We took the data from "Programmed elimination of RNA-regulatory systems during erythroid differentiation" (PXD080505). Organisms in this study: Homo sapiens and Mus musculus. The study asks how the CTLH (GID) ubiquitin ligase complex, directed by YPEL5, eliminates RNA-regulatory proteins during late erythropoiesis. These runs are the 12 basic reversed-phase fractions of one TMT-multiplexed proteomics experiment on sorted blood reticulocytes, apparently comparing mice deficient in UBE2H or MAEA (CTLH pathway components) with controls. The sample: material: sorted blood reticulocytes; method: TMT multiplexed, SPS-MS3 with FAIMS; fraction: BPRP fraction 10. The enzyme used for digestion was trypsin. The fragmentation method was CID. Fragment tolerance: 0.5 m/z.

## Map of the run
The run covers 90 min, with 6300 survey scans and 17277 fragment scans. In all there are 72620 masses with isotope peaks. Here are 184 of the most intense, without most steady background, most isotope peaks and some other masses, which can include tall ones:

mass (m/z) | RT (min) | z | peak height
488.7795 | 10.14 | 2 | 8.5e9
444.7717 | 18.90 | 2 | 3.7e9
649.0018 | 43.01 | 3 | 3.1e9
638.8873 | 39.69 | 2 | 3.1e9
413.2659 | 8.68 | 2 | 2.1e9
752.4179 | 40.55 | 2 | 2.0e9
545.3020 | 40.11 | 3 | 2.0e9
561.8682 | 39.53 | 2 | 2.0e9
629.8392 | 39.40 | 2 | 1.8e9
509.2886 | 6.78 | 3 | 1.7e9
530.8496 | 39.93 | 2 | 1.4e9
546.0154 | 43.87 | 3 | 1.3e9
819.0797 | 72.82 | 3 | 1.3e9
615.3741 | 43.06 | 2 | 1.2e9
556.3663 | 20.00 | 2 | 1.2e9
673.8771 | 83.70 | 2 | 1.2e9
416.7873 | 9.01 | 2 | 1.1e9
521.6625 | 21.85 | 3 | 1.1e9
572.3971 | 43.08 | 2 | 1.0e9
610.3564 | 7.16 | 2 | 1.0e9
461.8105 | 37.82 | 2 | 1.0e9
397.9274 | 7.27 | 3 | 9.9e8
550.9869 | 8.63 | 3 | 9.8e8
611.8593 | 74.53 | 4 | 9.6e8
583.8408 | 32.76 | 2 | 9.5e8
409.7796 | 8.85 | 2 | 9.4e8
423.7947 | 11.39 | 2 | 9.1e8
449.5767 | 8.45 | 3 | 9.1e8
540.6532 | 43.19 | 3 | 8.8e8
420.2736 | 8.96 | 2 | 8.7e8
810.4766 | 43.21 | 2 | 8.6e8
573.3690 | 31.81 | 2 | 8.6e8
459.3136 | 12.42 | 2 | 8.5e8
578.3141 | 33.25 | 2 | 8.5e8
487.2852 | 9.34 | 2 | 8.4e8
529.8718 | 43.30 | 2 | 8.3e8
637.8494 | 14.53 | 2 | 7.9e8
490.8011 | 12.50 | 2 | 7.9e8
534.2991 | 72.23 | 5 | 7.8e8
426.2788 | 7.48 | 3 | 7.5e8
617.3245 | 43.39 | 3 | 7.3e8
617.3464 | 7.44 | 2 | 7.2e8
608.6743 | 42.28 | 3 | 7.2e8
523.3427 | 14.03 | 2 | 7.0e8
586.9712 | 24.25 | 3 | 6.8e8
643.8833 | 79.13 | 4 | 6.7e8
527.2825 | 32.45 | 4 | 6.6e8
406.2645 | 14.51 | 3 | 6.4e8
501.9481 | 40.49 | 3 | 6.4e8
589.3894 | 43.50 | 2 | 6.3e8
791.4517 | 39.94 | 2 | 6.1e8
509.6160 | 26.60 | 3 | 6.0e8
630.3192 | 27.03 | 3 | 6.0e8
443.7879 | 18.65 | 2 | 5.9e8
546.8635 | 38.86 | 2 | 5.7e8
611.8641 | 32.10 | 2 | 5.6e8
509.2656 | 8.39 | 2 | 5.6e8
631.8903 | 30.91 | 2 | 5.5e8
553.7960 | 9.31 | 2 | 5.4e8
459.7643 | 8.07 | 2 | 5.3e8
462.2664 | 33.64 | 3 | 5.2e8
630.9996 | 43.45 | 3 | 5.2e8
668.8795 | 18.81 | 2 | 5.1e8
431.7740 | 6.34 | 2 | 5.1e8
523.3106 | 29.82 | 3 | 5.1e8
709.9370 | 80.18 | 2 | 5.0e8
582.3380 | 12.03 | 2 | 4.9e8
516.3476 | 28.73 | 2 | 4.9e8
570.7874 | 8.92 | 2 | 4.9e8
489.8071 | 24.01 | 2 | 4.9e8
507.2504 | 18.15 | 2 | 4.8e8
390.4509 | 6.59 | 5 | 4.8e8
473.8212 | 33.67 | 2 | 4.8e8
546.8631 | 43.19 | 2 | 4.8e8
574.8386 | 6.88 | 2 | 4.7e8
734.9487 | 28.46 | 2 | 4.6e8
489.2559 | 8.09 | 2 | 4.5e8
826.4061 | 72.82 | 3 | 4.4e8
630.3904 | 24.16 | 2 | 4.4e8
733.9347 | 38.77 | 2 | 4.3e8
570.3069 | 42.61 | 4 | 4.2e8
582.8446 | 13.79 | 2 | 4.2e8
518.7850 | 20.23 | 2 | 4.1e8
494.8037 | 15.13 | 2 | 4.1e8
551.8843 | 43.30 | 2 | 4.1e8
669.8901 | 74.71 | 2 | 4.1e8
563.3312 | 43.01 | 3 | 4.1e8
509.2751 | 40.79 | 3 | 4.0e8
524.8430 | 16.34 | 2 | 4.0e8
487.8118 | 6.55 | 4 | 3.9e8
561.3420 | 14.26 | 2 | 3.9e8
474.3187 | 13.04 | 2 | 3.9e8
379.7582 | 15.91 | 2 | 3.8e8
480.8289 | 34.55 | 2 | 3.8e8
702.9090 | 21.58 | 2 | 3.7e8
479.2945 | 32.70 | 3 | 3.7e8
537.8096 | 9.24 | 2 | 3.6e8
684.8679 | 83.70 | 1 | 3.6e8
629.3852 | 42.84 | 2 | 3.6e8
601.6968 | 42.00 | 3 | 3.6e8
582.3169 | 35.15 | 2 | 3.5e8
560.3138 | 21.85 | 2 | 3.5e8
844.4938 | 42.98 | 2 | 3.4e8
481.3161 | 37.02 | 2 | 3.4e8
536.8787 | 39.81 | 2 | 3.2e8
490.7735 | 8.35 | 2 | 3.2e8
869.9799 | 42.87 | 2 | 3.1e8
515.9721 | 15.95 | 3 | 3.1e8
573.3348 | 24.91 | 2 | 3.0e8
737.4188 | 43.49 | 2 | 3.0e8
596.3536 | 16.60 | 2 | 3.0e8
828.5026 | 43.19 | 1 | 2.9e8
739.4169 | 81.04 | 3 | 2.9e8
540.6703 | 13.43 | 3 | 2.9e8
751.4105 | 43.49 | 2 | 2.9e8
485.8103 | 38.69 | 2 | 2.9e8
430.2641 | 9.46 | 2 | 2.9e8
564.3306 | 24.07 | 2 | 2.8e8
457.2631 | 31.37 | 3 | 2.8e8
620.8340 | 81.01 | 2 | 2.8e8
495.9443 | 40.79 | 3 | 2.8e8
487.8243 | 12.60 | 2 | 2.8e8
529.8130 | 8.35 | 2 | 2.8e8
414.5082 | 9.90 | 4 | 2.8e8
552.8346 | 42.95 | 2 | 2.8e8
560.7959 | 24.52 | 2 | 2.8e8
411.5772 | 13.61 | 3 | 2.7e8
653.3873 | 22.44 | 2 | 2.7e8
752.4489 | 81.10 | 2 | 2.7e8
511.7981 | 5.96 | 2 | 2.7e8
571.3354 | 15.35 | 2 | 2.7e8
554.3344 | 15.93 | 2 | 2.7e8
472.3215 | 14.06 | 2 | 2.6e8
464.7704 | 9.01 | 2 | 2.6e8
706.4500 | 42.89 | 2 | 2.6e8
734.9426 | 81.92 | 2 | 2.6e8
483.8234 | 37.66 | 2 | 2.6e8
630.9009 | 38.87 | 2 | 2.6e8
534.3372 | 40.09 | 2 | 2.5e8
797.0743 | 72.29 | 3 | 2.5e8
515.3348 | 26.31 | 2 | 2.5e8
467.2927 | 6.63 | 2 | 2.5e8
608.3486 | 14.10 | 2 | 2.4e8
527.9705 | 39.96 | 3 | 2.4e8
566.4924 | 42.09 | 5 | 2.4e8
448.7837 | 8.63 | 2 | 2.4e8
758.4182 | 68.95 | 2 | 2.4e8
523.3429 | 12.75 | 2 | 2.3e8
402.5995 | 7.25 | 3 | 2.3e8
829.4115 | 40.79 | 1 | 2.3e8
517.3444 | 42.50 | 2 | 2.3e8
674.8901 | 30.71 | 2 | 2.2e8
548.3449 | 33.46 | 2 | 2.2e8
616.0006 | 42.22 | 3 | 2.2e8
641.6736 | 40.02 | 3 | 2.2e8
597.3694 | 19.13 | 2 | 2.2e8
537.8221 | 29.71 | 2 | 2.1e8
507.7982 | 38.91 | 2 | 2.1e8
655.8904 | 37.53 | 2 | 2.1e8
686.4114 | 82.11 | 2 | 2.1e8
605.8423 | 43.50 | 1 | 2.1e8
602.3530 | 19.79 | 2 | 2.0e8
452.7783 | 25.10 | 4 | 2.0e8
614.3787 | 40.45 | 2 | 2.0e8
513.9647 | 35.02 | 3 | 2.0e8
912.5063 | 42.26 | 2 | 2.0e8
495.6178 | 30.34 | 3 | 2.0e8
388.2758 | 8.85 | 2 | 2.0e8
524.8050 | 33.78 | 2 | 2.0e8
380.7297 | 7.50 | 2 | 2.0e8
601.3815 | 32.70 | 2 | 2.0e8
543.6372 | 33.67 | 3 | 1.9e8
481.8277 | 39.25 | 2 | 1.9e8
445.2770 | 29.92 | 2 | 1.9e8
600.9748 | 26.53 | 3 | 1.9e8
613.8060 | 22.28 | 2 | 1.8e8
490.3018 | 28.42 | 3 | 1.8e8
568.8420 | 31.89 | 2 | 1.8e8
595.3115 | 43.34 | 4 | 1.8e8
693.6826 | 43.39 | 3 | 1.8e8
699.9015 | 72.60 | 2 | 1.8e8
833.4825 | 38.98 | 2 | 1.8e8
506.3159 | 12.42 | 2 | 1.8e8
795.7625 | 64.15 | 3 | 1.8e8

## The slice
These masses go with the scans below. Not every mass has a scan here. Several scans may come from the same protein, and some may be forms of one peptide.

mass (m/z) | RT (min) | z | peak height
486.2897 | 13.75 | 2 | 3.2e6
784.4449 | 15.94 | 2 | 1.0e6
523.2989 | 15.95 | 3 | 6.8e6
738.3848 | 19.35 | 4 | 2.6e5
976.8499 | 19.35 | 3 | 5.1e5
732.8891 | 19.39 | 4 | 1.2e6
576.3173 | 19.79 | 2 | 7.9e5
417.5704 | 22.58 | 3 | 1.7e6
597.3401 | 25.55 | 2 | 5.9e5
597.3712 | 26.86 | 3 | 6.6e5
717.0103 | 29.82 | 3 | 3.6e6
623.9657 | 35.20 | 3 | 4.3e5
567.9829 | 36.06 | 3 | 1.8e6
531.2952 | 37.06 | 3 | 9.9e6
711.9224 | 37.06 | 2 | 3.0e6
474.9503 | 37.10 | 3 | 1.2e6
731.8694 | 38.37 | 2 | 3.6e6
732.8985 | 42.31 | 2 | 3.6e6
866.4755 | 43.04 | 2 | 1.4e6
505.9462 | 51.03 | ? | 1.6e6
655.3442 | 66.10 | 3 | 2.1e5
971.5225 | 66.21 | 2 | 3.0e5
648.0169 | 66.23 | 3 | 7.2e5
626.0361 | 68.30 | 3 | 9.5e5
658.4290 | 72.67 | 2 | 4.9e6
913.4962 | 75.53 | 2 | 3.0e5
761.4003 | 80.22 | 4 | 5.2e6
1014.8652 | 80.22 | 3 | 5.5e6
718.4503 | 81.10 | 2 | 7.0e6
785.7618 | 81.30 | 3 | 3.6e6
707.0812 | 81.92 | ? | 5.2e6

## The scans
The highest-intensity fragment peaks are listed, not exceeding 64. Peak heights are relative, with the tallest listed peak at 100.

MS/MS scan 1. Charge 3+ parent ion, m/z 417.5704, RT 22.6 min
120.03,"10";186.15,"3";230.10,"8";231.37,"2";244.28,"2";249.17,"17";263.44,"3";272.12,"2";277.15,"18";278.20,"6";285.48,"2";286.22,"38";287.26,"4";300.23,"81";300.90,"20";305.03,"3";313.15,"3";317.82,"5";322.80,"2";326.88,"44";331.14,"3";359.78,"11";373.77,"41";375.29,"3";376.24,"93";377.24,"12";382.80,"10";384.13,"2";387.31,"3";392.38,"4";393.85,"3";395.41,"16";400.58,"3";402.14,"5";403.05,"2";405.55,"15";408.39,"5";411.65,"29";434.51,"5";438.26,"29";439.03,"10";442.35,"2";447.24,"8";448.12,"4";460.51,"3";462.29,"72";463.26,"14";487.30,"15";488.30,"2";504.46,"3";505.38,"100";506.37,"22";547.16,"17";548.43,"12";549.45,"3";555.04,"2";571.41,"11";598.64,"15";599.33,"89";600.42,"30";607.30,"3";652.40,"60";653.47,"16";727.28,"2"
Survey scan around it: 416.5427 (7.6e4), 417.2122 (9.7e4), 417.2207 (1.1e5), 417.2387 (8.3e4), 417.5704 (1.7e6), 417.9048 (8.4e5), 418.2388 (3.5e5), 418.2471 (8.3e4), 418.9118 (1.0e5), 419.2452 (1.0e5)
Peak labels: none
ID: unknown

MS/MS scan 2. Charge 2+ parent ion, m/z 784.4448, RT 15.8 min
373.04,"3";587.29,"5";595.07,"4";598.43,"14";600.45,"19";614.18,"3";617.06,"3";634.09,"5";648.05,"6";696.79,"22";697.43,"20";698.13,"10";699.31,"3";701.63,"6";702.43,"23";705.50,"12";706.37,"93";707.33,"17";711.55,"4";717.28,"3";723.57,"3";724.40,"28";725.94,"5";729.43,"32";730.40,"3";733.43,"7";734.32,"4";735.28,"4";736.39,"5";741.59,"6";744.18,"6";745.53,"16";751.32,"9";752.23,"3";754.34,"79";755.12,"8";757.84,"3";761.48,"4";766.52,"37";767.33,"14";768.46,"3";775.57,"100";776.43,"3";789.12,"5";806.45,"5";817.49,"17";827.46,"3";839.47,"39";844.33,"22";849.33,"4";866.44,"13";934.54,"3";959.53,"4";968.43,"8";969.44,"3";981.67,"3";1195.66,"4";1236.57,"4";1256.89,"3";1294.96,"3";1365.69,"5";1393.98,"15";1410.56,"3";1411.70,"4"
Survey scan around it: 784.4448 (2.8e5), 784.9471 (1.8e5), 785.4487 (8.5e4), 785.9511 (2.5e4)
Peak labels: 600.45 y(5), 729.43 y(6) +E, 844.33 y(7) +D, 587.29 b(1) +[TMT6plex]-K[TMT6plex], 724.40 b(2) +D[Cation:Na], 839.47 b(3) +D, 968.43 b(4) +E, 1195.66 b(6) +VQ, 598.43 b(6)++, 1393.98 b(8) +VV, 697.43 b(8)++, 711.55 y(6)-H2O, 827.46 y(7)-NH3, 706.37 b(2)-H2O, 775.57 parent-H2O++, 730.40 y(6) iso1, 969.44 b(4) iso1
ID: [TMT6plex]-K[TMT6plex]DDEVQVVR with a sodium ion in place of a proton (+21.982 Da) (unlocalised)
P(correct): 90%

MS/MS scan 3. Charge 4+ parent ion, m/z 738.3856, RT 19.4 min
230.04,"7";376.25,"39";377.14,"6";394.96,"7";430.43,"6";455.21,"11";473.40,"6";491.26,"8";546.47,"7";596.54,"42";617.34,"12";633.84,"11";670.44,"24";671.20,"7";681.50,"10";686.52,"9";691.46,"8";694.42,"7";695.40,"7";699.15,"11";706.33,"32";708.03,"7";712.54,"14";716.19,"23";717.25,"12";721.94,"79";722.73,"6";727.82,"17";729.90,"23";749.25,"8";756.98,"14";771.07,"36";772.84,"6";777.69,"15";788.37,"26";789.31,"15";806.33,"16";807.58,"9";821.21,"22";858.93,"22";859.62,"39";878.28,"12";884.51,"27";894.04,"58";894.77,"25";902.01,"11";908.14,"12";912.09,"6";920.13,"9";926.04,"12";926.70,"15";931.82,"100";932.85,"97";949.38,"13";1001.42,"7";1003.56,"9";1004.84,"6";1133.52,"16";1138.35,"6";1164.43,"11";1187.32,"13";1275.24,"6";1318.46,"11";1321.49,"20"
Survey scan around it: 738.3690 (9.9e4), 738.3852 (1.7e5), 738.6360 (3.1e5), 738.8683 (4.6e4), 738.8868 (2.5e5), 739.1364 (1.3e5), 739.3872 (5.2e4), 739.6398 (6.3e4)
Peak labels: 376.25 y(1) +K[TMT6plex], 491.26 y(2) +D, 691.46 y(4) +AE, 788.37 y(5) +P, 394.96 y(5)++, 670.44 y(8)++ +PPK[TMT6plex], 706.33 y(9)++ +A, 894.04 y(12)++ +PQE[Cation:Na], 596.54 y(12)+++, 1001.42 y(14)++ +SQ, 1275.24 y(20)++, 546.47 b(4), 617.34 b(5) +A, 878.28 b(7) +C[Carbamidomethyl]T, 949.38 b(8) +A, 1164.43 b(10) +SQ, 695.40 b(12)++ +PQ, 771.07 b(13)++ +E[Cation:Na], 806.33 b(14)++ +A, 473.40 y(2)-H2O, 686.52 b(12)-H2O++, 377.14 y(1) iso1, 789.31 y(5) iso1
ID: [TMT6plex]-ATSGAC[Carbamidomethyl]TASQPQEAPPK[TMT6plex]PAEDK[TMT6plex] with a sodium ion in place of a proton (+21.982 Da); the site is not settled
P(correct): 90%

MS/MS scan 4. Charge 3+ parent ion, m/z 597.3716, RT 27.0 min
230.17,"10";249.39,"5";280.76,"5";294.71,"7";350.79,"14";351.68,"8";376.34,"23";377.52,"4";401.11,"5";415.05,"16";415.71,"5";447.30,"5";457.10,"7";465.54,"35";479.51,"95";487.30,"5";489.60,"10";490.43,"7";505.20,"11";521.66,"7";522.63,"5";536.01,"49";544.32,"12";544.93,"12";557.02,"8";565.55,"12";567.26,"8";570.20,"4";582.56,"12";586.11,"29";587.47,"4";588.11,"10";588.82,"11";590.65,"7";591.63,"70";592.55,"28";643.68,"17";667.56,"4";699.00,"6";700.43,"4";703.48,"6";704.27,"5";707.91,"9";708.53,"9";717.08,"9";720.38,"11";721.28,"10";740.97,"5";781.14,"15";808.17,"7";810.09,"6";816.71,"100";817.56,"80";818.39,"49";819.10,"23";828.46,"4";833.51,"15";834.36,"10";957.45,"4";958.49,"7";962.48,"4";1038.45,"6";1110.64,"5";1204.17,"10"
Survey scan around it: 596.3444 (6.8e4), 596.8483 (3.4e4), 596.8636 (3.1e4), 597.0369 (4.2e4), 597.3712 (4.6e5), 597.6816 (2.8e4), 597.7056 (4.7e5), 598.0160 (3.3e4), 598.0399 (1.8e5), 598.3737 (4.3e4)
Peak labels: 376.34 y(1) +K[TMT6plex], 505.20 y(2) +E, 720.38 y(4) +QS, 833.51 y(5) +L, 962.48 y(6) +E, 587.47 b(1) +[TMT6plex]-K[TMT6plex], 700.43 b(2) +I, 350.79 b(2)++, 828.46 b(3) +Q, 415.05 b(3)++, 957.45 b(4) +E, 479.51 b(4)++, 536.01 b(5)++ +L, 643.68 b(7)++ +QS, 707.91 b(8)++ +E, 487.30 y(2)-H2O, 699.00 b(8)-H2O++, 591.63 parent-H2O+++, 377.52 y(1) iso1, 834.36 y(5) iso1
ID: [TMT6plex]-K[TMT6plex]IQELQSEK[TMT6plex]
P(correct): 99%

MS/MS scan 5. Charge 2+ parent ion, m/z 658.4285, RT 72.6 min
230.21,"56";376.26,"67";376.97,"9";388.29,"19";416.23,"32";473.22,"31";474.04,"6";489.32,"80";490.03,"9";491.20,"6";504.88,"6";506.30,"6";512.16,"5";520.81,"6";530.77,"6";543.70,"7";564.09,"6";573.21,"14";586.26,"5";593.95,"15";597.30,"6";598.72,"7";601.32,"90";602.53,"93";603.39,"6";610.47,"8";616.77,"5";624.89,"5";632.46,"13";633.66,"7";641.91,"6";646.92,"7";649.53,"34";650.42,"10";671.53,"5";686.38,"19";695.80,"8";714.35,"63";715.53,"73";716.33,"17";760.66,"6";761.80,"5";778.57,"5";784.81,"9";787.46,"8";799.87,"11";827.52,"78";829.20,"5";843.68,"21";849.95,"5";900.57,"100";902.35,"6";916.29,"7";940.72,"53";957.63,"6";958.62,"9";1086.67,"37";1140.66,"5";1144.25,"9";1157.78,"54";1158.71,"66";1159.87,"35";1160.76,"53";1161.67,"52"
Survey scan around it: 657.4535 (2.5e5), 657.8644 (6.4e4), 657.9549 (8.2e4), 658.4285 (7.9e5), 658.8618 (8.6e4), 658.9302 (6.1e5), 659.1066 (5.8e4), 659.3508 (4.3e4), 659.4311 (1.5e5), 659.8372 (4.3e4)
Peak labels: 376.26 y(1) +K[TMT6plex], 489.32 y(2) +L, 602.53 y(3) +I, 715.53 y(4) +I, 843.68 y(5) +Q, 900.57 y(6) +G, 416.23 b(1) +[TMT6plex]-W, 473.22 b(2) +G, 601.32 b(3) +Q, 714.35 b(4) +I, 827.52 b(5) +I, 940.72 b(6) +L, 388.29 a(1), 573.21 a(3), 686.38 a(4), 649.53 parent-H2O++, 474.04 b(2) iso1, 603.39 y(3) iso1
ID: [TMT6plex]-WGQIILK[TMT6plex]
P(correct): 99%

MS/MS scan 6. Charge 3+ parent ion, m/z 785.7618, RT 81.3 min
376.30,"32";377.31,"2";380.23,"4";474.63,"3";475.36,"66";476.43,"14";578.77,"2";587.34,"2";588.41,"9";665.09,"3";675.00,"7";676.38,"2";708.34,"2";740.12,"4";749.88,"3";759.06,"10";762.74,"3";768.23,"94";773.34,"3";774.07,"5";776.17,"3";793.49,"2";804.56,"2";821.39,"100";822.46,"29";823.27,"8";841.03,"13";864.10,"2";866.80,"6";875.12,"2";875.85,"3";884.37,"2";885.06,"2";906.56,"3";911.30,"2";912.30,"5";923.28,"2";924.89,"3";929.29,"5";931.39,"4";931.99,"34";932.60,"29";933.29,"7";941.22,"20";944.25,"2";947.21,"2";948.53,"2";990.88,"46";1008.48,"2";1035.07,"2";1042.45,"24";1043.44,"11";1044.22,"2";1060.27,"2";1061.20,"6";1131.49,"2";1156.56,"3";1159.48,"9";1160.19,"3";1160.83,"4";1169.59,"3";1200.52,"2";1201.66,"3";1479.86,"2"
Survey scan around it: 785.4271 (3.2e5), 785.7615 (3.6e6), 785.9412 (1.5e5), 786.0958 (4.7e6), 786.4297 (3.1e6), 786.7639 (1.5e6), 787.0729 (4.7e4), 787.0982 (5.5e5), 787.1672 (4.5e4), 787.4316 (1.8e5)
Peak labels: 376.30 y(1) +K[TMT6plex], 475.36 y(2) +V, 588.41 y(3) +L, 1008.48 y(7), 768.23 y(12)++, 708.34 b(4), 821.39 b(5) +I, 1200.52 b(9), 841.03 b(13)++, 941.22 b(15)++ +SL, 990.88 b(16)++ +V, 759.06 y(12)-H2O++, 931.99 b(15)-H2O++, 377.31 y(1) iso1, 476.43 y(2) iso1, 822.46 b(5) iso1
ID: [TMT6plex]-YLDSIPPGQFMDSSLVK[TMT6plex]
P(correct): 99%

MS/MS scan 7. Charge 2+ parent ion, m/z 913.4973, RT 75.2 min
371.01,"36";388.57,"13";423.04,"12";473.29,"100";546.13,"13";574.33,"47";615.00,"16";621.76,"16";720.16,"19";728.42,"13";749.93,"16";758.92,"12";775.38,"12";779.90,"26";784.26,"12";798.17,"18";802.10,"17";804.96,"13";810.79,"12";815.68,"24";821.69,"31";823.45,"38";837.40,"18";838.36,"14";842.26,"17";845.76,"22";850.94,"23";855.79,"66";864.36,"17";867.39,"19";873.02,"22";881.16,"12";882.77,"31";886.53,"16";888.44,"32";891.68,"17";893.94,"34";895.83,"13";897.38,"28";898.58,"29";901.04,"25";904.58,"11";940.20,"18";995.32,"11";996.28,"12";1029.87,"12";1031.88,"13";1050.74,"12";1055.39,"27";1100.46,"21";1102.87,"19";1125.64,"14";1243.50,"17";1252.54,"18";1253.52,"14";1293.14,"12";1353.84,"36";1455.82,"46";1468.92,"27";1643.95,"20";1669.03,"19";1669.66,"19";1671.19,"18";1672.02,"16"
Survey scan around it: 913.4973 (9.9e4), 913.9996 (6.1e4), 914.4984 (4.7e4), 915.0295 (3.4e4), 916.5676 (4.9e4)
Peak labels: 728.42 y(6), 1353.84 y(12), 1468.92 y(13) +D, 473.29 b(2) +[TMT6plex]-QD, 574.33 b(3) +T, 1455.82 b(11), 904.58 parent-H2O++
ID: [TMT6plex]-QDTPLTNVLEDVPR
P(correct): 98%

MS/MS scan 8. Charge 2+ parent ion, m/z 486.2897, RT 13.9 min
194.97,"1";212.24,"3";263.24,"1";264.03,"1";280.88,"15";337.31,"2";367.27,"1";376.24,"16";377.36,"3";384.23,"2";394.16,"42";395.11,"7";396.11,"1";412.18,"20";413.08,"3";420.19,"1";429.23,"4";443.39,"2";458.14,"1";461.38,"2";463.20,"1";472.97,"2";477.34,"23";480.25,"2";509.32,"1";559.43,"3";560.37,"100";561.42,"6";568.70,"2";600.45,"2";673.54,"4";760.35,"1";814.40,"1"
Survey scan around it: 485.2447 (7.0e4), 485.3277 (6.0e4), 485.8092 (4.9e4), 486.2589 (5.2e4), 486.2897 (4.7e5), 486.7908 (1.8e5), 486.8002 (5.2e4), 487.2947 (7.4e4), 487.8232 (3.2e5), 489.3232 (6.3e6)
Peak labels: 376.24 y(1) +K[TMT6plex], 560.37 y(3) +PS, 673.54 y(4) +L, 429.23 y(6)++ +PS, 212.24 b(2) +NP, 412.18 b(4) +SL, 280.88 b(3)-H2O, 394.16 b(4)-H2O, 477.34 parent-H2O++, 377.36 y(1) iso1, 413.08 b(4) iso1, 561.42 y(3) iso1
ID: NPSLPSK[TMT6plex]
P(correct): 99%

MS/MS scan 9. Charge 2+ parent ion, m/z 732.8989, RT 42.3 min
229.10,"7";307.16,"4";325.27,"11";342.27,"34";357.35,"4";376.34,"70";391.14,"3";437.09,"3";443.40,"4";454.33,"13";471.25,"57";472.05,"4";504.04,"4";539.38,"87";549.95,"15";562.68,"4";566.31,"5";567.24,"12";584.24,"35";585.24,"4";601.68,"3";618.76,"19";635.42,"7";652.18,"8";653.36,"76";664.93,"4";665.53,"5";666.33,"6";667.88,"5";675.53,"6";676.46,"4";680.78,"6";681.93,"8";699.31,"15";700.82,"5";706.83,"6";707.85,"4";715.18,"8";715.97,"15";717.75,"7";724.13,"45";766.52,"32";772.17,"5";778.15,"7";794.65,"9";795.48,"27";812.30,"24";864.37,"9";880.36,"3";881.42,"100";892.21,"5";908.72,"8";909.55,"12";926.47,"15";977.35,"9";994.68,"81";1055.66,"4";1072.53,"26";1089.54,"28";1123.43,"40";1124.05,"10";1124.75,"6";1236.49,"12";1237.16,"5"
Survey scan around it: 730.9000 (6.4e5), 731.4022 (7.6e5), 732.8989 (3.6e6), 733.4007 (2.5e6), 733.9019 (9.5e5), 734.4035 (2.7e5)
Peak labels: 376.34 y(1) +K[TMT6plex], 539.38 y(2) +Y, 653.36 y(3) +N, 766.52 y(4) +L, 881.42 y(5) +D, 994.68 y(6) +I, 1123.43 y(7) +E, 618.76 y(8)++ +L, 229.10 b(2) +NN, 342.27 b(3) +L, 471.25 b(4) +E, 584.24 b(5) +I, 699.31 b(6) +D, 812.30 b(7) +L, 926.47 b(8) +N, 1089.54 b(9) +Y, 635.42 y(3)-H2O, 325.27 b(3)-NH3, 454.33 b(4)-NH3, 566.31 b(5)-H2O, 567.24 b(5)-NH3, 795.48 b(7)-NH3, 1072.53 b(9)-NH3, 724.13 parent-H2O++, 585.24 b(5) iso1
ID: NNLEIDLNYK[TMT6plex]
P(correct): 99%

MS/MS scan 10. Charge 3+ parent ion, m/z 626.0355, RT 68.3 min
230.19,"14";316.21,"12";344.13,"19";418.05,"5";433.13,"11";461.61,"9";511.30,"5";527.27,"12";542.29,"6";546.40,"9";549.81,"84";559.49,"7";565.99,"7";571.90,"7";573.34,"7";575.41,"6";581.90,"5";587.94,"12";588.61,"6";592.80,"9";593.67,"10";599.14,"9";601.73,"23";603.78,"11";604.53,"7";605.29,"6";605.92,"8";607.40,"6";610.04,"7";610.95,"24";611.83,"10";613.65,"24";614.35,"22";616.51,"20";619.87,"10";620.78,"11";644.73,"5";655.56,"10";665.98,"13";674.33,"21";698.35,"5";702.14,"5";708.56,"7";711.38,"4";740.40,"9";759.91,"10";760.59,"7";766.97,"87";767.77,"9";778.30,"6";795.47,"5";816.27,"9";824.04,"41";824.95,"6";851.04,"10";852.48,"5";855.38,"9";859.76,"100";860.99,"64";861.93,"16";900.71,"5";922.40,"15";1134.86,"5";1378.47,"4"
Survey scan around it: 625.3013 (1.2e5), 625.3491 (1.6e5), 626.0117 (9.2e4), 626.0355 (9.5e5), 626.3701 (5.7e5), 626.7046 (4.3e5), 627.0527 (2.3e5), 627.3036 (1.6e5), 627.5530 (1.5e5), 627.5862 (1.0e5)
Peak labels: 433.13 y(2) +GK[TMT6plex], 546.40 y(3) +I, 674.33 y(4) +Q, 922.40 y(6) +PE[Cation:Na], 461.61 y(6)++, 511.30 y(7)++ +V, 766.97 y(12)++, 344.13 b(1) +[TMT6plex]-N, 542.29 b(3) +PT, 655.56 b(4) +I, 855.38 b(6) +SL, 601.73 b(9)++ +VPE[Cation:Na], 665.98 b(10)++ +Q, 592.80 b(9)-H2O++, 316.21 a(1)
ID: [TMT6plex]-NPTISLVPEQIGK[TMT6plex] and a sodium ion in place of a proton (+21.982 Da), position not fixed by the fragments
P(correct): 90%

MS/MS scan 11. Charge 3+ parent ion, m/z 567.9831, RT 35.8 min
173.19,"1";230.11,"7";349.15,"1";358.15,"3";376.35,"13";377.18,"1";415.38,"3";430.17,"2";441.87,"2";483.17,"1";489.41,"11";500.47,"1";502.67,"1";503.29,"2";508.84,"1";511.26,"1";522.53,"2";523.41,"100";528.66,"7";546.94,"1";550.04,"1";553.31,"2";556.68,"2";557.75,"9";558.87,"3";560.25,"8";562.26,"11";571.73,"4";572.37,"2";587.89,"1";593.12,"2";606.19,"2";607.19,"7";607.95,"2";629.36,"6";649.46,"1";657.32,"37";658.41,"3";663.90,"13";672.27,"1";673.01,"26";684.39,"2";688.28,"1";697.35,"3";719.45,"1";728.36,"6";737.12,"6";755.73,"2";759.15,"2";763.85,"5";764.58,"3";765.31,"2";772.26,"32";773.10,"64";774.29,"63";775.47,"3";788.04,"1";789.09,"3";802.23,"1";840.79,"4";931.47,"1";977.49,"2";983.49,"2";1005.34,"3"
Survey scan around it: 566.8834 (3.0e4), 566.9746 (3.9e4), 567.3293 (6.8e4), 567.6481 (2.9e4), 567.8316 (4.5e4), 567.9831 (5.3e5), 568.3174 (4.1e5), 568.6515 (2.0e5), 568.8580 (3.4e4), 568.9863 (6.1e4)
Peak labels: none
ID: unknown

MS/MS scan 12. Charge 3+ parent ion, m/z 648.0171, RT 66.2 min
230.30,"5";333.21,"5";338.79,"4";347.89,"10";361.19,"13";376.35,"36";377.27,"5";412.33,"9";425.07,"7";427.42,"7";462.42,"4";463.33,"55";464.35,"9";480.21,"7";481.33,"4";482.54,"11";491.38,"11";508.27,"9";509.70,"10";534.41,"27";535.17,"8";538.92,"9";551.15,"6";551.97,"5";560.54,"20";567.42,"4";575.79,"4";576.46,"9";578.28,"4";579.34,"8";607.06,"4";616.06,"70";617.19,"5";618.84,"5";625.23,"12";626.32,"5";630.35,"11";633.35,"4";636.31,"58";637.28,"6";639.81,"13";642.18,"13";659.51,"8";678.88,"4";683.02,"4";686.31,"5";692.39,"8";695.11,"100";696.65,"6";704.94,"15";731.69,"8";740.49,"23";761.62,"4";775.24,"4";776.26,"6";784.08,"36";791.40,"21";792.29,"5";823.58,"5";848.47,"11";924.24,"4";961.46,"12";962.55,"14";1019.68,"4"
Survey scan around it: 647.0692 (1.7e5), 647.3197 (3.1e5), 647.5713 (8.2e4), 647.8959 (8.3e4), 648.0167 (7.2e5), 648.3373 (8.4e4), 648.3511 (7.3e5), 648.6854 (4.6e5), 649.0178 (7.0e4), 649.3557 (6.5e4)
Peak labels: 376.35 y(1) +K[TMT6plex], 463.33 y(2) +S, 534.41 y(3) +A, 347.89 y(4)++ +C[Carbamidomethyl], 823.58 y(5) +E, 412.33 y(5)++, 491.38 y(7)++ +GT, 576.46 y(9)++ +GL, 692.39 b(4), 791.40 b(5) +V, 848.47 b(6) +G, 961.46 b(7) +L, 509.70 b(8)++ +G, 560.54 b(9)++ +T, 625.23 b(10)++ +E, 704.94 b(11)++ +C[Carbamidomethyl], 784.08 b(13)++ +AS, 538.92 y(8)-H2O++, 616.06 b(10)-H2O++, 642.18 parent-H2O+++, 377.27 y(1) iso1, 792.29 b(5) iso1
ID: [TMT6plex]-SFIDVGLGTEC[Carbamidomethyl]ASK[TMT6plex]
P(correct): 99%

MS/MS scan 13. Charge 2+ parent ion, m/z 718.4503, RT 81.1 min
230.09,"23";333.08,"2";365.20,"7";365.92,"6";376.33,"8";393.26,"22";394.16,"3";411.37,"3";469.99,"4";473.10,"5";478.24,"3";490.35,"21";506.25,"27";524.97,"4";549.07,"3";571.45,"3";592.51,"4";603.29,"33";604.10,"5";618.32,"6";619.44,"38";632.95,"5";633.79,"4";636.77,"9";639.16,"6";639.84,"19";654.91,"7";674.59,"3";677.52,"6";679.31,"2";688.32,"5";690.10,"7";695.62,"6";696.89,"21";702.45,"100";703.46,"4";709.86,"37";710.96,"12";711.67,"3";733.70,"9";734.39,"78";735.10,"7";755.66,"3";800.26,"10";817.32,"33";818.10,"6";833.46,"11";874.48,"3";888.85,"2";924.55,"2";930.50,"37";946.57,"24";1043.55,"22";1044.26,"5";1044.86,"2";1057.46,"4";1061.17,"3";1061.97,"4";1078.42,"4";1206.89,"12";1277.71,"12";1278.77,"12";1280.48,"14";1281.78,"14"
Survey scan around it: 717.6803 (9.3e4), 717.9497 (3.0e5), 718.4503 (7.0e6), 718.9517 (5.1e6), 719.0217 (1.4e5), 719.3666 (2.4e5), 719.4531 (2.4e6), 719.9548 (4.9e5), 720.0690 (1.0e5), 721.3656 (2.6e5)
Peak labels: 376.33 y(1) +K[TMT6plex], 490.35 y(2) +N, 603.29 y(3) +L, 702.45 y(4) +V, 817.32 y(5) +D, 930.50 y(6) +L, 393.26 b(1) +[TMT6plex]-Y, 506.25 b(2) +L, 619.44 b(3) +L, 734.39 b(4) +D, 833.46 b(5) +V, 946.57 b(6) +L, 365.20 a(1), 478.24 a(2), 1043.55 y(7) or b(7)-NH3, 709.86 parent-H2O++, 394.16 b(1) iso1, 604.10 y(3) iso1, 703.46 y(4) iso1
ID: [TMT6plex]-YLLDVLNK[TMT6plex]
P(correct): 99%

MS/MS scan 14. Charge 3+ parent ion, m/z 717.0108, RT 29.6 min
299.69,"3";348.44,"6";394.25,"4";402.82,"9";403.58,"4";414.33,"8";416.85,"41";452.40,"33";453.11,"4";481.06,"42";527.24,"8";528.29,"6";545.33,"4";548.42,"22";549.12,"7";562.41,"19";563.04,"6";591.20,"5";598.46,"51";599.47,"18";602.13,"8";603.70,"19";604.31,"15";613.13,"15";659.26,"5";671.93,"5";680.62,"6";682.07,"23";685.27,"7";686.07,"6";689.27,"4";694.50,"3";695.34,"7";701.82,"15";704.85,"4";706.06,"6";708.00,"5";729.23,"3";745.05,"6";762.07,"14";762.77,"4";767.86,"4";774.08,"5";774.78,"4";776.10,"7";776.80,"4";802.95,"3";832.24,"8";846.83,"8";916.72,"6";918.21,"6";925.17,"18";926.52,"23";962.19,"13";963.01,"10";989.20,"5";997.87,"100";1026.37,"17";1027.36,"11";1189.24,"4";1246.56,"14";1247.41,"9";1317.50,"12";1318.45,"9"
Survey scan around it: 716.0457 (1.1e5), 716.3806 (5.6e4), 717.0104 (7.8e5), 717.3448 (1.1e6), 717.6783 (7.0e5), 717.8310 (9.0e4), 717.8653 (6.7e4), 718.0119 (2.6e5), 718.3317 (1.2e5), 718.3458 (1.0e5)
Peak labels: 545.33 y(5), 602.13 y(6) +G, 762.07 y(7) +C[Carbamidomethyl], 1026.37 y(9) +TY, 1246.56 y(11) +GY, 1317.50 y(12) +A, 659.26 y(12)++, 414.33 b(2) +[TMT6plex]-AI, 598.46 b(4) +IA, 695.34 b(5) +P, 416.85 b(6)++ +H, 452.40 b(7)++ +A, 481.06 b(8)++ +G, 562.41 b(9)++ +Y, 613.13 b(10)++ +T, 694.50 b(11)++ +Y, 926.52 b(15)++, 962.19 b(16)++ +A, 997.87 b(17)++ +A, 527.24 b(3) or y(5)-H2O, 604.31 b(10)-H2O++ or b(10)-NH3++, 925.17 y(17)++ or y(8), 599.47 b(4) iso1, 1027.36 y(9) iso1, 1247.41 y(11) iso1, 1318.45 y(12) iso1
ID: [TMT6plex]-AIIAPHAGYTYC[Carbamidomethyl]GSC[Carbamidomethyl]AAH
P(correct): 99%

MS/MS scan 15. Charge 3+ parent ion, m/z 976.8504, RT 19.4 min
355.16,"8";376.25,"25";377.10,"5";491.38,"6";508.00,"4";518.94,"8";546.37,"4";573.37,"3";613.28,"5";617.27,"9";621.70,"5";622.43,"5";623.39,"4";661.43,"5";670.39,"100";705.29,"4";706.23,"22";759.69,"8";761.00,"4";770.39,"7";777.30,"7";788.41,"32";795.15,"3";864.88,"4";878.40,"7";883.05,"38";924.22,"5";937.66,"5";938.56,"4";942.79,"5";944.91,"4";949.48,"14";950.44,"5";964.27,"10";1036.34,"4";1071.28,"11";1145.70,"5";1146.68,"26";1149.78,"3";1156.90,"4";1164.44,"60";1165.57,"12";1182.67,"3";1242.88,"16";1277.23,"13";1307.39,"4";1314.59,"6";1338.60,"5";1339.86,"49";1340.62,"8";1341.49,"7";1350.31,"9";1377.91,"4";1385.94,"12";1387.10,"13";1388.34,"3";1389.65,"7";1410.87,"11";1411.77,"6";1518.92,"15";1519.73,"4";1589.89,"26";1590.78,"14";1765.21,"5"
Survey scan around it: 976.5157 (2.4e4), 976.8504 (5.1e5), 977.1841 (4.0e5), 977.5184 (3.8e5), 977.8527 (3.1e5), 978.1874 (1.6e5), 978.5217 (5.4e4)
Against scan 3, the neutral mass is about 21.98 Da lighter. Shared peaks include scan 3's b(7), b(8), b(10), y(1), y(2), y(5), y(8)++ and y(9)++. Moved by the same mass, divided by the ion's charge: scan 3's b(13)++ to 759.69, y(12)++ to 883.05.
Peak labels: 376.25 y(1) +K[TMT6plex], 491.38 y(2) +D, 788.41 y(5) +PAE, 1145.70 y(6) +K[TMT6plex], 573.37 y(6)++, 1242.88 y(7) +P, 1339.86 y(8) +P, 670.39 y(8)++, 1410.87 y(9) +A, 706.23 y(9)++, 1765.21 y(12) +PQE, 883.05 y(12)++, 1156.90 y(17)++, 1314.59 y(21)++, 546.37 b(4), 617.27 b(5) +A, 777.30 b(6) +C[Carbamidomethyl], 878.40 b(7) +T, 949.48 b(8) +A, 1036.34 b(9) +S, 518.94 b(9)++, 1164.44 b(10) +Q, 1389.65 b(12) +PQ, 1518.92 b(13) +E, 759.69 b(13)++, 1589.89 b(14) +A, 1071.28 b(17)++ +PPK[TMT6plex], 1277.23 b(21)++, 377.10 y(1) iso1, 950.44 b(8) iso1, 1165.57 b(10) iso1, 1411.77 y(9) iso1, 1519.73 b(13) iso1, 1590.78 b(14) iso1
ID: [TMT6plex]-ATSGAC[Carbamidomethyl]TASQPQEAPPK[TMT6plex]PAEDK[TMT6plex]
P(correct): 99%

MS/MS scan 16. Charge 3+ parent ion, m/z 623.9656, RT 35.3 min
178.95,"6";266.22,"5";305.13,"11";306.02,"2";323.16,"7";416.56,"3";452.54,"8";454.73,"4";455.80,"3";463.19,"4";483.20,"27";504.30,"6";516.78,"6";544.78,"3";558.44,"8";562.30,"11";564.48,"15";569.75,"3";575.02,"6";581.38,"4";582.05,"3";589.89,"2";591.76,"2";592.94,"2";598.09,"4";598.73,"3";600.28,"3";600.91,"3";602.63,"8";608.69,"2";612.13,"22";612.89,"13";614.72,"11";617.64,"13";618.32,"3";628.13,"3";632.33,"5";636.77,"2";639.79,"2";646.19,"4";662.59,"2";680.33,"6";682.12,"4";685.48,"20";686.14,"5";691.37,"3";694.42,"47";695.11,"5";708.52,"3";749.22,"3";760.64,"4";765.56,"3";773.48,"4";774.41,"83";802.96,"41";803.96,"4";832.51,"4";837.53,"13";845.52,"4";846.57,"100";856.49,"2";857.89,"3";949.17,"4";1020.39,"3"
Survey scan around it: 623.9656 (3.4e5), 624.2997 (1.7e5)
Against scan 14, this peptide measures about 279.14 Da lighter. The peaks in common include scan 14's b(9)++ and b(11)++. Moved by the same mass: that scan's y(5) to 266.22 (y(2) here), y(6) to 323.16 (y(3) here), y(7) to 483.20 (y(4) here).
Peak labels: 178.95 y(1) +C[Carbamidomethyl], 266.22 y(2) +S, 323.16 y(3) +G, 483.20 y(4) +C[Carbamidomethyl], 646.19 y(5) +Y, 636.77 y(11)++, 832.51 b(6), 562.30 b(9)++ +AGY, 694.42 b(11)++ +TY, 774.41 b(12)++ +C[Carbamidomethyl], 802.96 b(13)++ +G, 846.57 b(14)++ +S, 305.13 y(3)-H2O, 685.48 b(11)-H2O++, 837.53 b(14)-H2O++
ID: [TMT6plex]-AIIAPHAGYTYC[Carbamidomethyl]GSC[Carbamidomethyl]
P(correct): 99%

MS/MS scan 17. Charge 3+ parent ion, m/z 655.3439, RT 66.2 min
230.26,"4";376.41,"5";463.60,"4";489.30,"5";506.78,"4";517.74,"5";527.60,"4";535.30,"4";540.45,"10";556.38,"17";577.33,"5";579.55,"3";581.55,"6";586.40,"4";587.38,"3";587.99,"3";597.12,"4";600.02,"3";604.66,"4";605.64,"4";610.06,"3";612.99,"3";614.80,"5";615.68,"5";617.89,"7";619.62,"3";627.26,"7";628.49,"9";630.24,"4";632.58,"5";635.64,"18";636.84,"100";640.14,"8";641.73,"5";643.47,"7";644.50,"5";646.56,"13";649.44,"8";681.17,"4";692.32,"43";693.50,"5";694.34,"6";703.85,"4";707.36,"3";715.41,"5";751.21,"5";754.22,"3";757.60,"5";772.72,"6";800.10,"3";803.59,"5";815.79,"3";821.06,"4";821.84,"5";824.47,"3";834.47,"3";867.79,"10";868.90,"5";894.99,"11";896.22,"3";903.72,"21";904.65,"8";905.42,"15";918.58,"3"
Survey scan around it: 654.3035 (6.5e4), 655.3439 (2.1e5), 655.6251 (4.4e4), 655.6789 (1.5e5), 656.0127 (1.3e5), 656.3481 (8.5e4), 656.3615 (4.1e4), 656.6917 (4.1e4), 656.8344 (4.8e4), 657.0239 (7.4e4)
Peak labels: 376.41 y(1) +K[TMT6plex], 636.84 y(10)++, 577.33 b(3) +[TMT6plex]-SFI, 692.32 b(4) +D, 635.64 b(10)++, 693.50 b(4) iso1
ID: [TMT6plex]-SFIDVGLGTEC[Carbamidomethyl]ASK[TMT6plex] with a sodium ion in place of a proton (+21.982 Da) (unlocalised)
P(correct): 90%

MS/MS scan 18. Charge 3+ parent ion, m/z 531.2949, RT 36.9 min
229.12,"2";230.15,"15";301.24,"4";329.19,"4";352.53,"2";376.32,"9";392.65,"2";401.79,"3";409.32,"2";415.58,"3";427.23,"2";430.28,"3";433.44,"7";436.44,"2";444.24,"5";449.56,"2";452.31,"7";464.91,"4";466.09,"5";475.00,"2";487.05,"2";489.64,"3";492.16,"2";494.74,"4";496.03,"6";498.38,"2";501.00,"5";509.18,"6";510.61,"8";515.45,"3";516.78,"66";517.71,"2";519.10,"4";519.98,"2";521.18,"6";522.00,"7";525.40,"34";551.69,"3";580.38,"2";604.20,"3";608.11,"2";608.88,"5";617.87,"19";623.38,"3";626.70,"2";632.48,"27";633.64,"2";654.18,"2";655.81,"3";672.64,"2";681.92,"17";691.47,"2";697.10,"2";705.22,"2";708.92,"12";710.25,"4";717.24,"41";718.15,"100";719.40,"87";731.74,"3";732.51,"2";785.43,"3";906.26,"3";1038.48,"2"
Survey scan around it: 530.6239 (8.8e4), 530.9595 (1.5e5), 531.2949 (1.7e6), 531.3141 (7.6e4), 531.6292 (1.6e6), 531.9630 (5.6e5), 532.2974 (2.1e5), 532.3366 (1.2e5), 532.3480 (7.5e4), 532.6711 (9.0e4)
Peak labels: 376.32 y(1) +K[TMT6plex], 433.44 y(2) +G, 464.91 y(7)++, 632.48 y(10)++ +SFT, 329.19 b(1) +[TMT6plex]-V, 608.88 b(10)++, 301.24 a(1), 525.40 parent-H2O+++
ID: [TMT6plex]-VSFTGSTEVGK[TMT6plex] + a sodium ion in place of a proton (+21.982 Da) (site open)
P(correct): 40%
Other possibilities: none of these, probability 60%

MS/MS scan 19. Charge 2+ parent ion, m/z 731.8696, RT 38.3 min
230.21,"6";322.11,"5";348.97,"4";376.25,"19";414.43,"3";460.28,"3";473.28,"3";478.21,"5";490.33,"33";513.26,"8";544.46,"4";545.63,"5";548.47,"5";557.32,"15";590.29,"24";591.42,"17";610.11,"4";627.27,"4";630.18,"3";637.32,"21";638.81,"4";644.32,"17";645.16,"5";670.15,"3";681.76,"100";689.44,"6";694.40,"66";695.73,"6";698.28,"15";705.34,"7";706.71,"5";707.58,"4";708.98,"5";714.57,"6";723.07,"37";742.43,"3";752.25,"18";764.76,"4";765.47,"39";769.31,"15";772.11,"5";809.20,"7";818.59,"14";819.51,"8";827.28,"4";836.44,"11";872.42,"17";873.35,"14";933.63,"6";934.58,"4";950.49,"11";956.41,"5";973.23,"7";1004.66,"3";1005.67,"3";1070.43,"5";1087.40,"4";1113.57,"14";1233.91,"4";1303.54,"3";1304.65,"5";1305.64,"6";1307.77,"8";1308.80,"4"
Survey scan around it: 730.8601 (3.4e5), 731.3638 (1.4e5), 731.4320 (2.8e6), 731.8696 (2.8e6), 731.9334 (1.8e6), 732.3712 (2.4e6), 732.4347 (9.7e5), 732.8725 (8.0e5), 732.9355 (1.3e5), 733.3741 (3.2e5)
Peak labels: 376.25 y(1) +K[TMT6plex], 490.33 y(2) +N, 637.32 y(3) +F, 694.40 y(4) +G, 765.47 y(5) +A, 836.44 y(6) +A, 950.49 y(7) +N, 1113.57 y(8) +Y, 557.32 y(8)++, 638.81 y(9)++ +Y, 513.26 b(3) +WYY, 627.27 b(4) +N, 698.28 b(5) +A, 769.31 b(6) +A, 1087.40 b(9) +GFN, 473.28 y(2)-NH3, 752.25 b(6)-NH3, 956.41 b(8)-NH3, 1070.43 b(9)-NH3, 322.11 a(2), 723.07 parent-H2O++
ID: WYYNAAGFNK[TMT6plex]
P(correct): 99%

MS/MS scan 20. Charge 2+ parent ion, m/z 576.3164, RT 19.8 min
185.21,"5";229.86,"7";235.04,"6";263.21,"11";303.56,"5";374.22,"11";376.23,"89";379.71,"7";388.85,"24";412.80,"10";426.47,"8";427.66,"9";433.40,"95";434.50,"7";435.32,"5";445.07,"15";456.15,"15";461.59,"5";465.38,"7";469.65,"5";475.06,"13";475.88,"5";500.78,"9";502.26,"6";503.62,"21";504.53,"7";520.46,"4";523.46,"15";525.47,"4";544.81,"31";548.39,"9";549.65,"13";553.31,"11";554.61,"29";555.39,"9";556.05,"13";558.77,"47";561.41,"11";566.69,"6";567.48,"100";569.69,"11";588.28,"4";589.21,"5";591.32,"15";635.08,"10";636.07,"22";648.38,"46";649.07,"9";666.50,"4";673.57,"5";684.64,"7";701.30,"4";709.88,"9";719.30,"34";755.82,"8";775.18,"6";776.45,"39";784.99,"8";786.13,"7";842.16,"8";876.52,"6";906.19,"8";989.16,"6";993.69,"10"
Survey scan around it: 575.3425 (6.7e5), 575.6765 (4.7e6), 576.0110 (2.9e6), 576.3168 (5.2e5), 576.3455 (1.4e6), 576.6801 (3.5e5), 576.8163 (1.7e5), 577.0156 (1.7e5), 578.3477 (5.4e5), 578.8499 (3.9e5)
Peak labels: 433.40 y(2) +GK[TMT6plex], 561.41 y(3) +Q, 648.38 y(4) +S, 776.45 y(5) +Q, 388.85 y(5)++, 263.21 b(2) +DF, 591.32 b(5) +LQS, 719.30 b(6) +Q, 701.30 b(6)-H2O, 376.23 b(3) or y(1), 567.48 parent-H2O++, 434.50 y(2) iso1
ID: DFLQSQGK[TMT6plex]
P(correct): 99%

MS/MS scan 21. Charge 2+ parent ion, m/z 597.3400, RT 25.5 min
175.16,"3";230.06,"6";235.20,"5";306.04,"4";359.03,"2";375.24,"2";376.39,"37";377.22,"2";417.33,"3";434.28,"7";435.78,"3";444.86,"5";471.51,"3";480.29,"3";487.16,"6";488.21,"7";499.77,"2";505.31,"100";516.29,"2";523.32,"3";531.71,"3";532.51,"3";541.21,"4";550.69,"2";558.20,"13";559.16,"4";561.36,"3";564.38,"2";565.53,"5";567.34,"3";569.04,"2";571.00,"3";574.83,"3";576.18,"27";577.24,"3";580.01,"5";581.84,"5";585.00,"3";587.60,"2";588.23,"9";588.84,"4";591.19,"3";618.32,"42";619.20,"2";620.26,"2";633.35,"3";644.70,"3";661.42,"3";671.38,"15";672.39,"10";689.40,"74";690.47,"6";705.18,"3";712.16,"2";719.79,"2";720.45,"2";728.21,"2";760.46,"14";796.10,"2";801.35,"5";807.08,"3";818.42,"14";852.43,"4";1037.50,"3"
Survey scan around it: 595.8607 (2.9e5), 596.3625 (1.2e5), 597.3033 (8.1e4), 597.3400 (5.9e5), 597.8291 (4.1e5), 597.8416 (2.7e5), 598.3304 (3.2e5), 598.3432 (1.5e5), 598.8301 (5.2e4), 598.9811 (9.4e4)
Peak labels: 376.39 y(1) +K[TMT6plex], 618.32 y(3) +IE, 689.40 y(4) +A, 760.46 y(5) +A, 235.20 b(2) +SF, 306.04 b(3) +A, 434.28 b(4) +Q, 576.18 b(6) +AA, 818.42 b(8) +IE, 417.33 b(4)-NH3, 558.20 b(6)-H2O, 801.35 b(8)-NH3, 505.31 y(2) or b(5), 671.38 b(7)-H2O or y(4)-H2O, 588.23 parent-H2O++, 377.22 y(1) iso1, 577.24 b(6) iso1, 619.20 y(3) iso1, 690.47 y(4) iso1
ID: SFAQAAIEK[TMT6plex]
P(correct): 99%

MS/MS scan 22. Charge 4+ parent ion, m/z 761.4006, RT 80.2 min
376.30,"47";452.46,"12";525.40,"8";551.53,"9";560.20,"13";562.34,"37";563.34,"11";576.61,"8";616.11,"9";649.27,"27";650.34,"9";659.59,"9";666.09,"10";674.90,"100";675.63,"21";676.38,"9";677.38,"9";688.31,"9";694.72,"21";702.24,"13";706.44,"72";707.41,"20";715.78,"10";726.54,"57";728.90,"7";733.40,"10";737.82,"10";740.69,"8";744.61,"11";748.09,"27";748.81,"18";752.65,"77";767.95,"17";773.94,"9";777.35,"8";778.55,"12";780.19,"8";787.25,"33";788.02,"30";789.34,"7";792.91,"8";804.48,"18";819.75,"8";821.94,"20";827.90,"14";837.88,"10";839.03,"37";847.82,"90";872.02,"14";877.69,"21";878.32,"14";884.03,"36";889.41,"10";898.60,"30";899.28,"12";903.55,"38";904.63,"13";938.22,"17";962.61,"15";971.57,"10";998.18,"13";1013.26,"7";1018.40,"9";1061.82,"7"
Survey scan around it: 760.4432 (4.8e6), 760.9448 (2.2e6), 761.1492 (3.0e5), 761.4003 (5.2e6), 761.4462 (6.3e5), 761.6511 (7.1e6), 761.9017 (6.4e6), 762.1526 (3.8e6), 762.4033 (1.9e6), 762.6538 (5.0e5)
Peak labels: 376.30 y(1) +K[TMT6plex], 562.34 y(2) +W, 649.27 y(3) +S, 706.44 y(4) +G, 777.35 y(5) +A, 726.54 y(13)++, 819.75 y(15)++ +SV, 847.82 y(16)++ +G, 898.60 y(17)++ +T, 962.61 y(18)++ +Q, 1013.26 y(19)++ +T, 733.40 b(4), 804.48 b(5) +A, 903.55 b(6) +V, 674.90 b(10)++, 563.34 y(2) iso1, 650.34 y(3) iso1, 707.41 y(4) iso1, 904.63 b(6) iso1
ID: [TMT6plex]-QDLFAVDTQTGSVTSLTAGGSAGSWK[TMT6plex]
P(correct): 99%

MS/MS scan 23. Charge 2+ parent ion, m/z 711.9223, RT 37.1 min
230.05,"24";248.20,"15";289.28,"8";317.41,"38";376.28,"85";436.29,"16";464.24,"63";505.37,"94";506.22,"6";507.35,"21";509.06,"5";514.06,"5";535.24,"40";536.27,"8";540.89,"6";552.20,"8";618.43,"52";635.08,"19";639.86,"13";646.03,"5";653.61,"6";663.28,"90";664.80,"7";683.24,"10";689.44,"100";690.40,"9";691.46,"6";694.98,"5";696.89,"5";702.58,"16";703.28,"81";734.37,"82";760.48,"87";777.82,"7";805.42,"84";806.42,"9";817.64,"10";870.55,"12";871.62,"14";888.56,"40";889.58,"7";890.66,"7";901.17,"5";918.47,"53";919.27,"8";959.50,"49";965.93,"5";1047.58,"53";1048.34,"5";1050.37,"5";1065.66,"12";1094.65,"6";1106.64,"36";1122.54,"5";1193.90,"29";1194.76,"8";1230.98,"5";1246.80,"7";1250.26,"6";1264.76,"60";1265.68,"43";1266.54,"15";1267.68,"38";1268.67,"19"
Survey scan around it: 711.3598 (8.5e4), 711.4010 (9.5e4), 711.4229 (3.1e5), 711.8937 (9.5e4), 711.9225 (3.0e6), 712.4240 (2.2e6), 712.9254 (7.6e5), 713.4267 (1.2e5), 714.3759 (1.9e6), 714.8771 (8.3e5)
Relative to scan 21, this peptide measures about 229.16 Da heavier. Shared peaks include that scan's y(1), y(3), y(4) and y(5). Shifted by that mass: that scan's b(2) to 464.24, b(3) to 535.24, b(4) to 663.28, b(6) to 805.42, b(8) to 1047.58.
Peak labels: 376.28 y(1) +K[TMT6plex], 505.37 y(2) +E, 618.43 y(3) +I, 689.44 y(4) +A, 760.48 y(5) +A, 888.56 y(6) +Q, 959.50 y(7) +A, 1106.64 y(8) +F, 464.24 b(2) +[TMT6plex]-SF, 535.24 b(3) +A, 663.28 b(4) +Q, 734.37 b(5) +A, 805.42 b(6) +A, 918.47 b(7) +I, 1047.58 b(8) +E, 870.55 y(6)-H2O, 289.28 a(1), 436.29 a(2), 507.35 a(3), 703.28 parent-H2O++, 506.22 y(2) iso1, 536.27 b(3) iso1, 690.40 y(4) iso1, 806.42 b(6) iso1, 889.58 y(6) iso1
ID: [TMT6plex]-SFAQAAIEK[TMT6plex]
P(correct): 99%

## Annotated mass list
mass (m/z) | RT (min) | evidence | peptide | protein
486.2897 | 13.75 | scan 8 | NPSLPSK[TMT6plex] | Eps15l1
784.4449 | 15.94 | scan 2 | [TMT6plex]-K[TMT6plex]DDEVQVVR and a sodium ion in place of a proton (+21.982 Da), position not fixed by the fragments | Rpl26 (or a close relative)
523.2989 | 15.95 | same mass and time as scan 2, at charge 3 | [TMT6plex]-K[TMT6plex]DDEVQVVR plus a sodium ion in place of a proton (+21.982 Da), site not determined | Rpl26 (or a close relative)
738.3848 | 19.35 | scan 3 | [TMT6plex]-ATSGAC[Carbamidomethyl]TASQPQEAPPK[TMT6plex]PAEDK[TMT6plex] + a sodium ion in place of a proton (+21.982 Da) (site open) | Clptm1
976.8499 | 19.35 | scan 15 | [TMT6plex]-ATSGAC[Carbamidomethyl]TASQPQEAPPK[TMT6plex]PAEDK[TMT6plex] | Clptm1
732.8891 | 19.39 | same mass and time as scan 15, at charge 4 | [TMT6plex]-ATSGAC[Carbamidomethyl]TASQPQEAPPK[TMT6plex]PAEDK[TMT6plex] | Clptm1
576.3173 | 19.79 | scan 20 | DFLQSQGK[TMT6plex] | Rnpep
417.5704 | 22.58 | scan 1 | unlabelled | -
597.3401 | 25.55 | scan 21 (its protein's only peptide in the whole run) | SFAQAAIEK[TMT6plex] | Iars2 (rests on one peptide)
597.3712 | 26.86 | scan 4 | [TMT6plex]-K[TMT6plex]IQELQSEK[TMT6plex] | Rock1
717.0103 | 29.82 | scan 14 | [TMT6plex]-AIIAPHAGYTYC[Carbamidomethyl]GSC[Carbamidomethyl]AAH | Memo1
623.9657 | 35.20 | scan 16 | [TMT6plex]-AIIAPHAGYTYC[Carbamidomethyl]GSC[Carbamidomethyl] | Memo1
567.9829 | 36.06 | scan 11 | unlabelled | -
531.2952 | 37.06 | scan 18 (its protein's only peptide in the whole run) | [TMT6plex]-VSFTGSTEVGK[TMT6plex] with a sodium ion in place of a proton (+21.982 Da) (unlocalised) (only a guess) | Aldh1a7, if the peptide is right (rests on one peptide)
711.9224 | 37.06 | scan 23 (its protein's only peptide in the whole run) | [TMT6plex]-SFAQAAIEK[TMT6plex] | Iars2 (rests on one peptide)
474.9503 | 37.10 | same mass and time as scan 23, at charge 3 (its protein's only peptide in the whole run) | [TMT6plex]-SFAQAAIEK[TMT6plex] | Iars2 (rests on one peptide)
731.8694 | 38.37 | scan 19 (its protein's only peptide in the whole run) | WYYNAAGFNK[TMT6plex] | Uqcrb (rests on one peptide)
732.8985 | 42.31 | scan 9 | NNLEIDLNYK[TMT6plex] | Rock1
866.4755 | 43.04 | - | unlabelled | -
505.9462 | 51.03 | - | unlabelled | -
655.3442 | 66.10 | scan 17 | [TMT6plex]-SFIDVGLGTEC[Carbamidomethyl]ASK[TMT6plex], carrying a sodium ion in place of a proton (+21.982 Da) at an undetermined site | Akap13
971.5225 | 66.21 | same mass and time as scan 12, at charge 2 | [TMT6plex]-SFIDVGLGTEC[Carbamidomethyl]ASK[TMT6plex] | Akap13
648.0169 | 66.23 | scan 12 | [TMT6plex]-SFIDVGLGTEC[Carbamidomethyl]ASK[TMT6plex] | Akap13
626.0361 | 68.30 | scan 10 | [TMT6plex]-NPTISLVPEQIGK[TMT6plex] plus a sodium ion in place of a proton (+21.982 Da), site not determined | Tom1l1
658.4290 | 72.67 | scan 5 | [TMT6plex]-WGQIILK[TMT6plex] | Rnpep
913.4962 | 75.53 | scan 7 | [TMT6plex]-QDTPLTNVLEDVPR | Akap13
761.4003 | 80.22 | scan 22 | [TMT6plex]-QDLFAVDTQTGSVTSLTAGGSAGSWK[TMT6plex] | Apeh
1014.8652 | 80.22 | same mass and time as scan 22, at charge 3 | [TMT6plex]-QDLFAVDTQTGSVTSLTAGGSAGSWK[TMT6plex] | Apeh
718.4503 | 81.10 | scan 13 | [TMT6plex]-YLLDVLNK[TMT6plex] | Tubgcp3
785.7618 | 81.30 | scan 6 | [TMT6plex]-YLDSIPPGQFMDSSLVK[TMT6plex] | Cdk1
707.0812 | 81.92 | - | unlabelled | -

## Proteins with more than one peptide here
- Scans 4 and 9: 2 peptides of Rho-associated protein kinase 1 (Rock1, P70335). These scans cover residues 667-676 and 877-885 of its 1354 residues.
- Scans 5 and 20: 2 peptides of Aminopeptidase B (Rnpep, Q8VCT3). These scans cover residues 575-581 and 593-600 of its 650 residues.
- Scans 7, 12 and 17: 2 peptides of A-kinase anchor protein 13 (Akap13, E9Q394). These scans cover residues 742-755 and 1382-1395 of its 2776 residues.
- Scans 14 and 16: 2 peptides of Protein MEMO1 (Memo1, Q91VH6). These scans cover residues 44-61 of its 297 residues.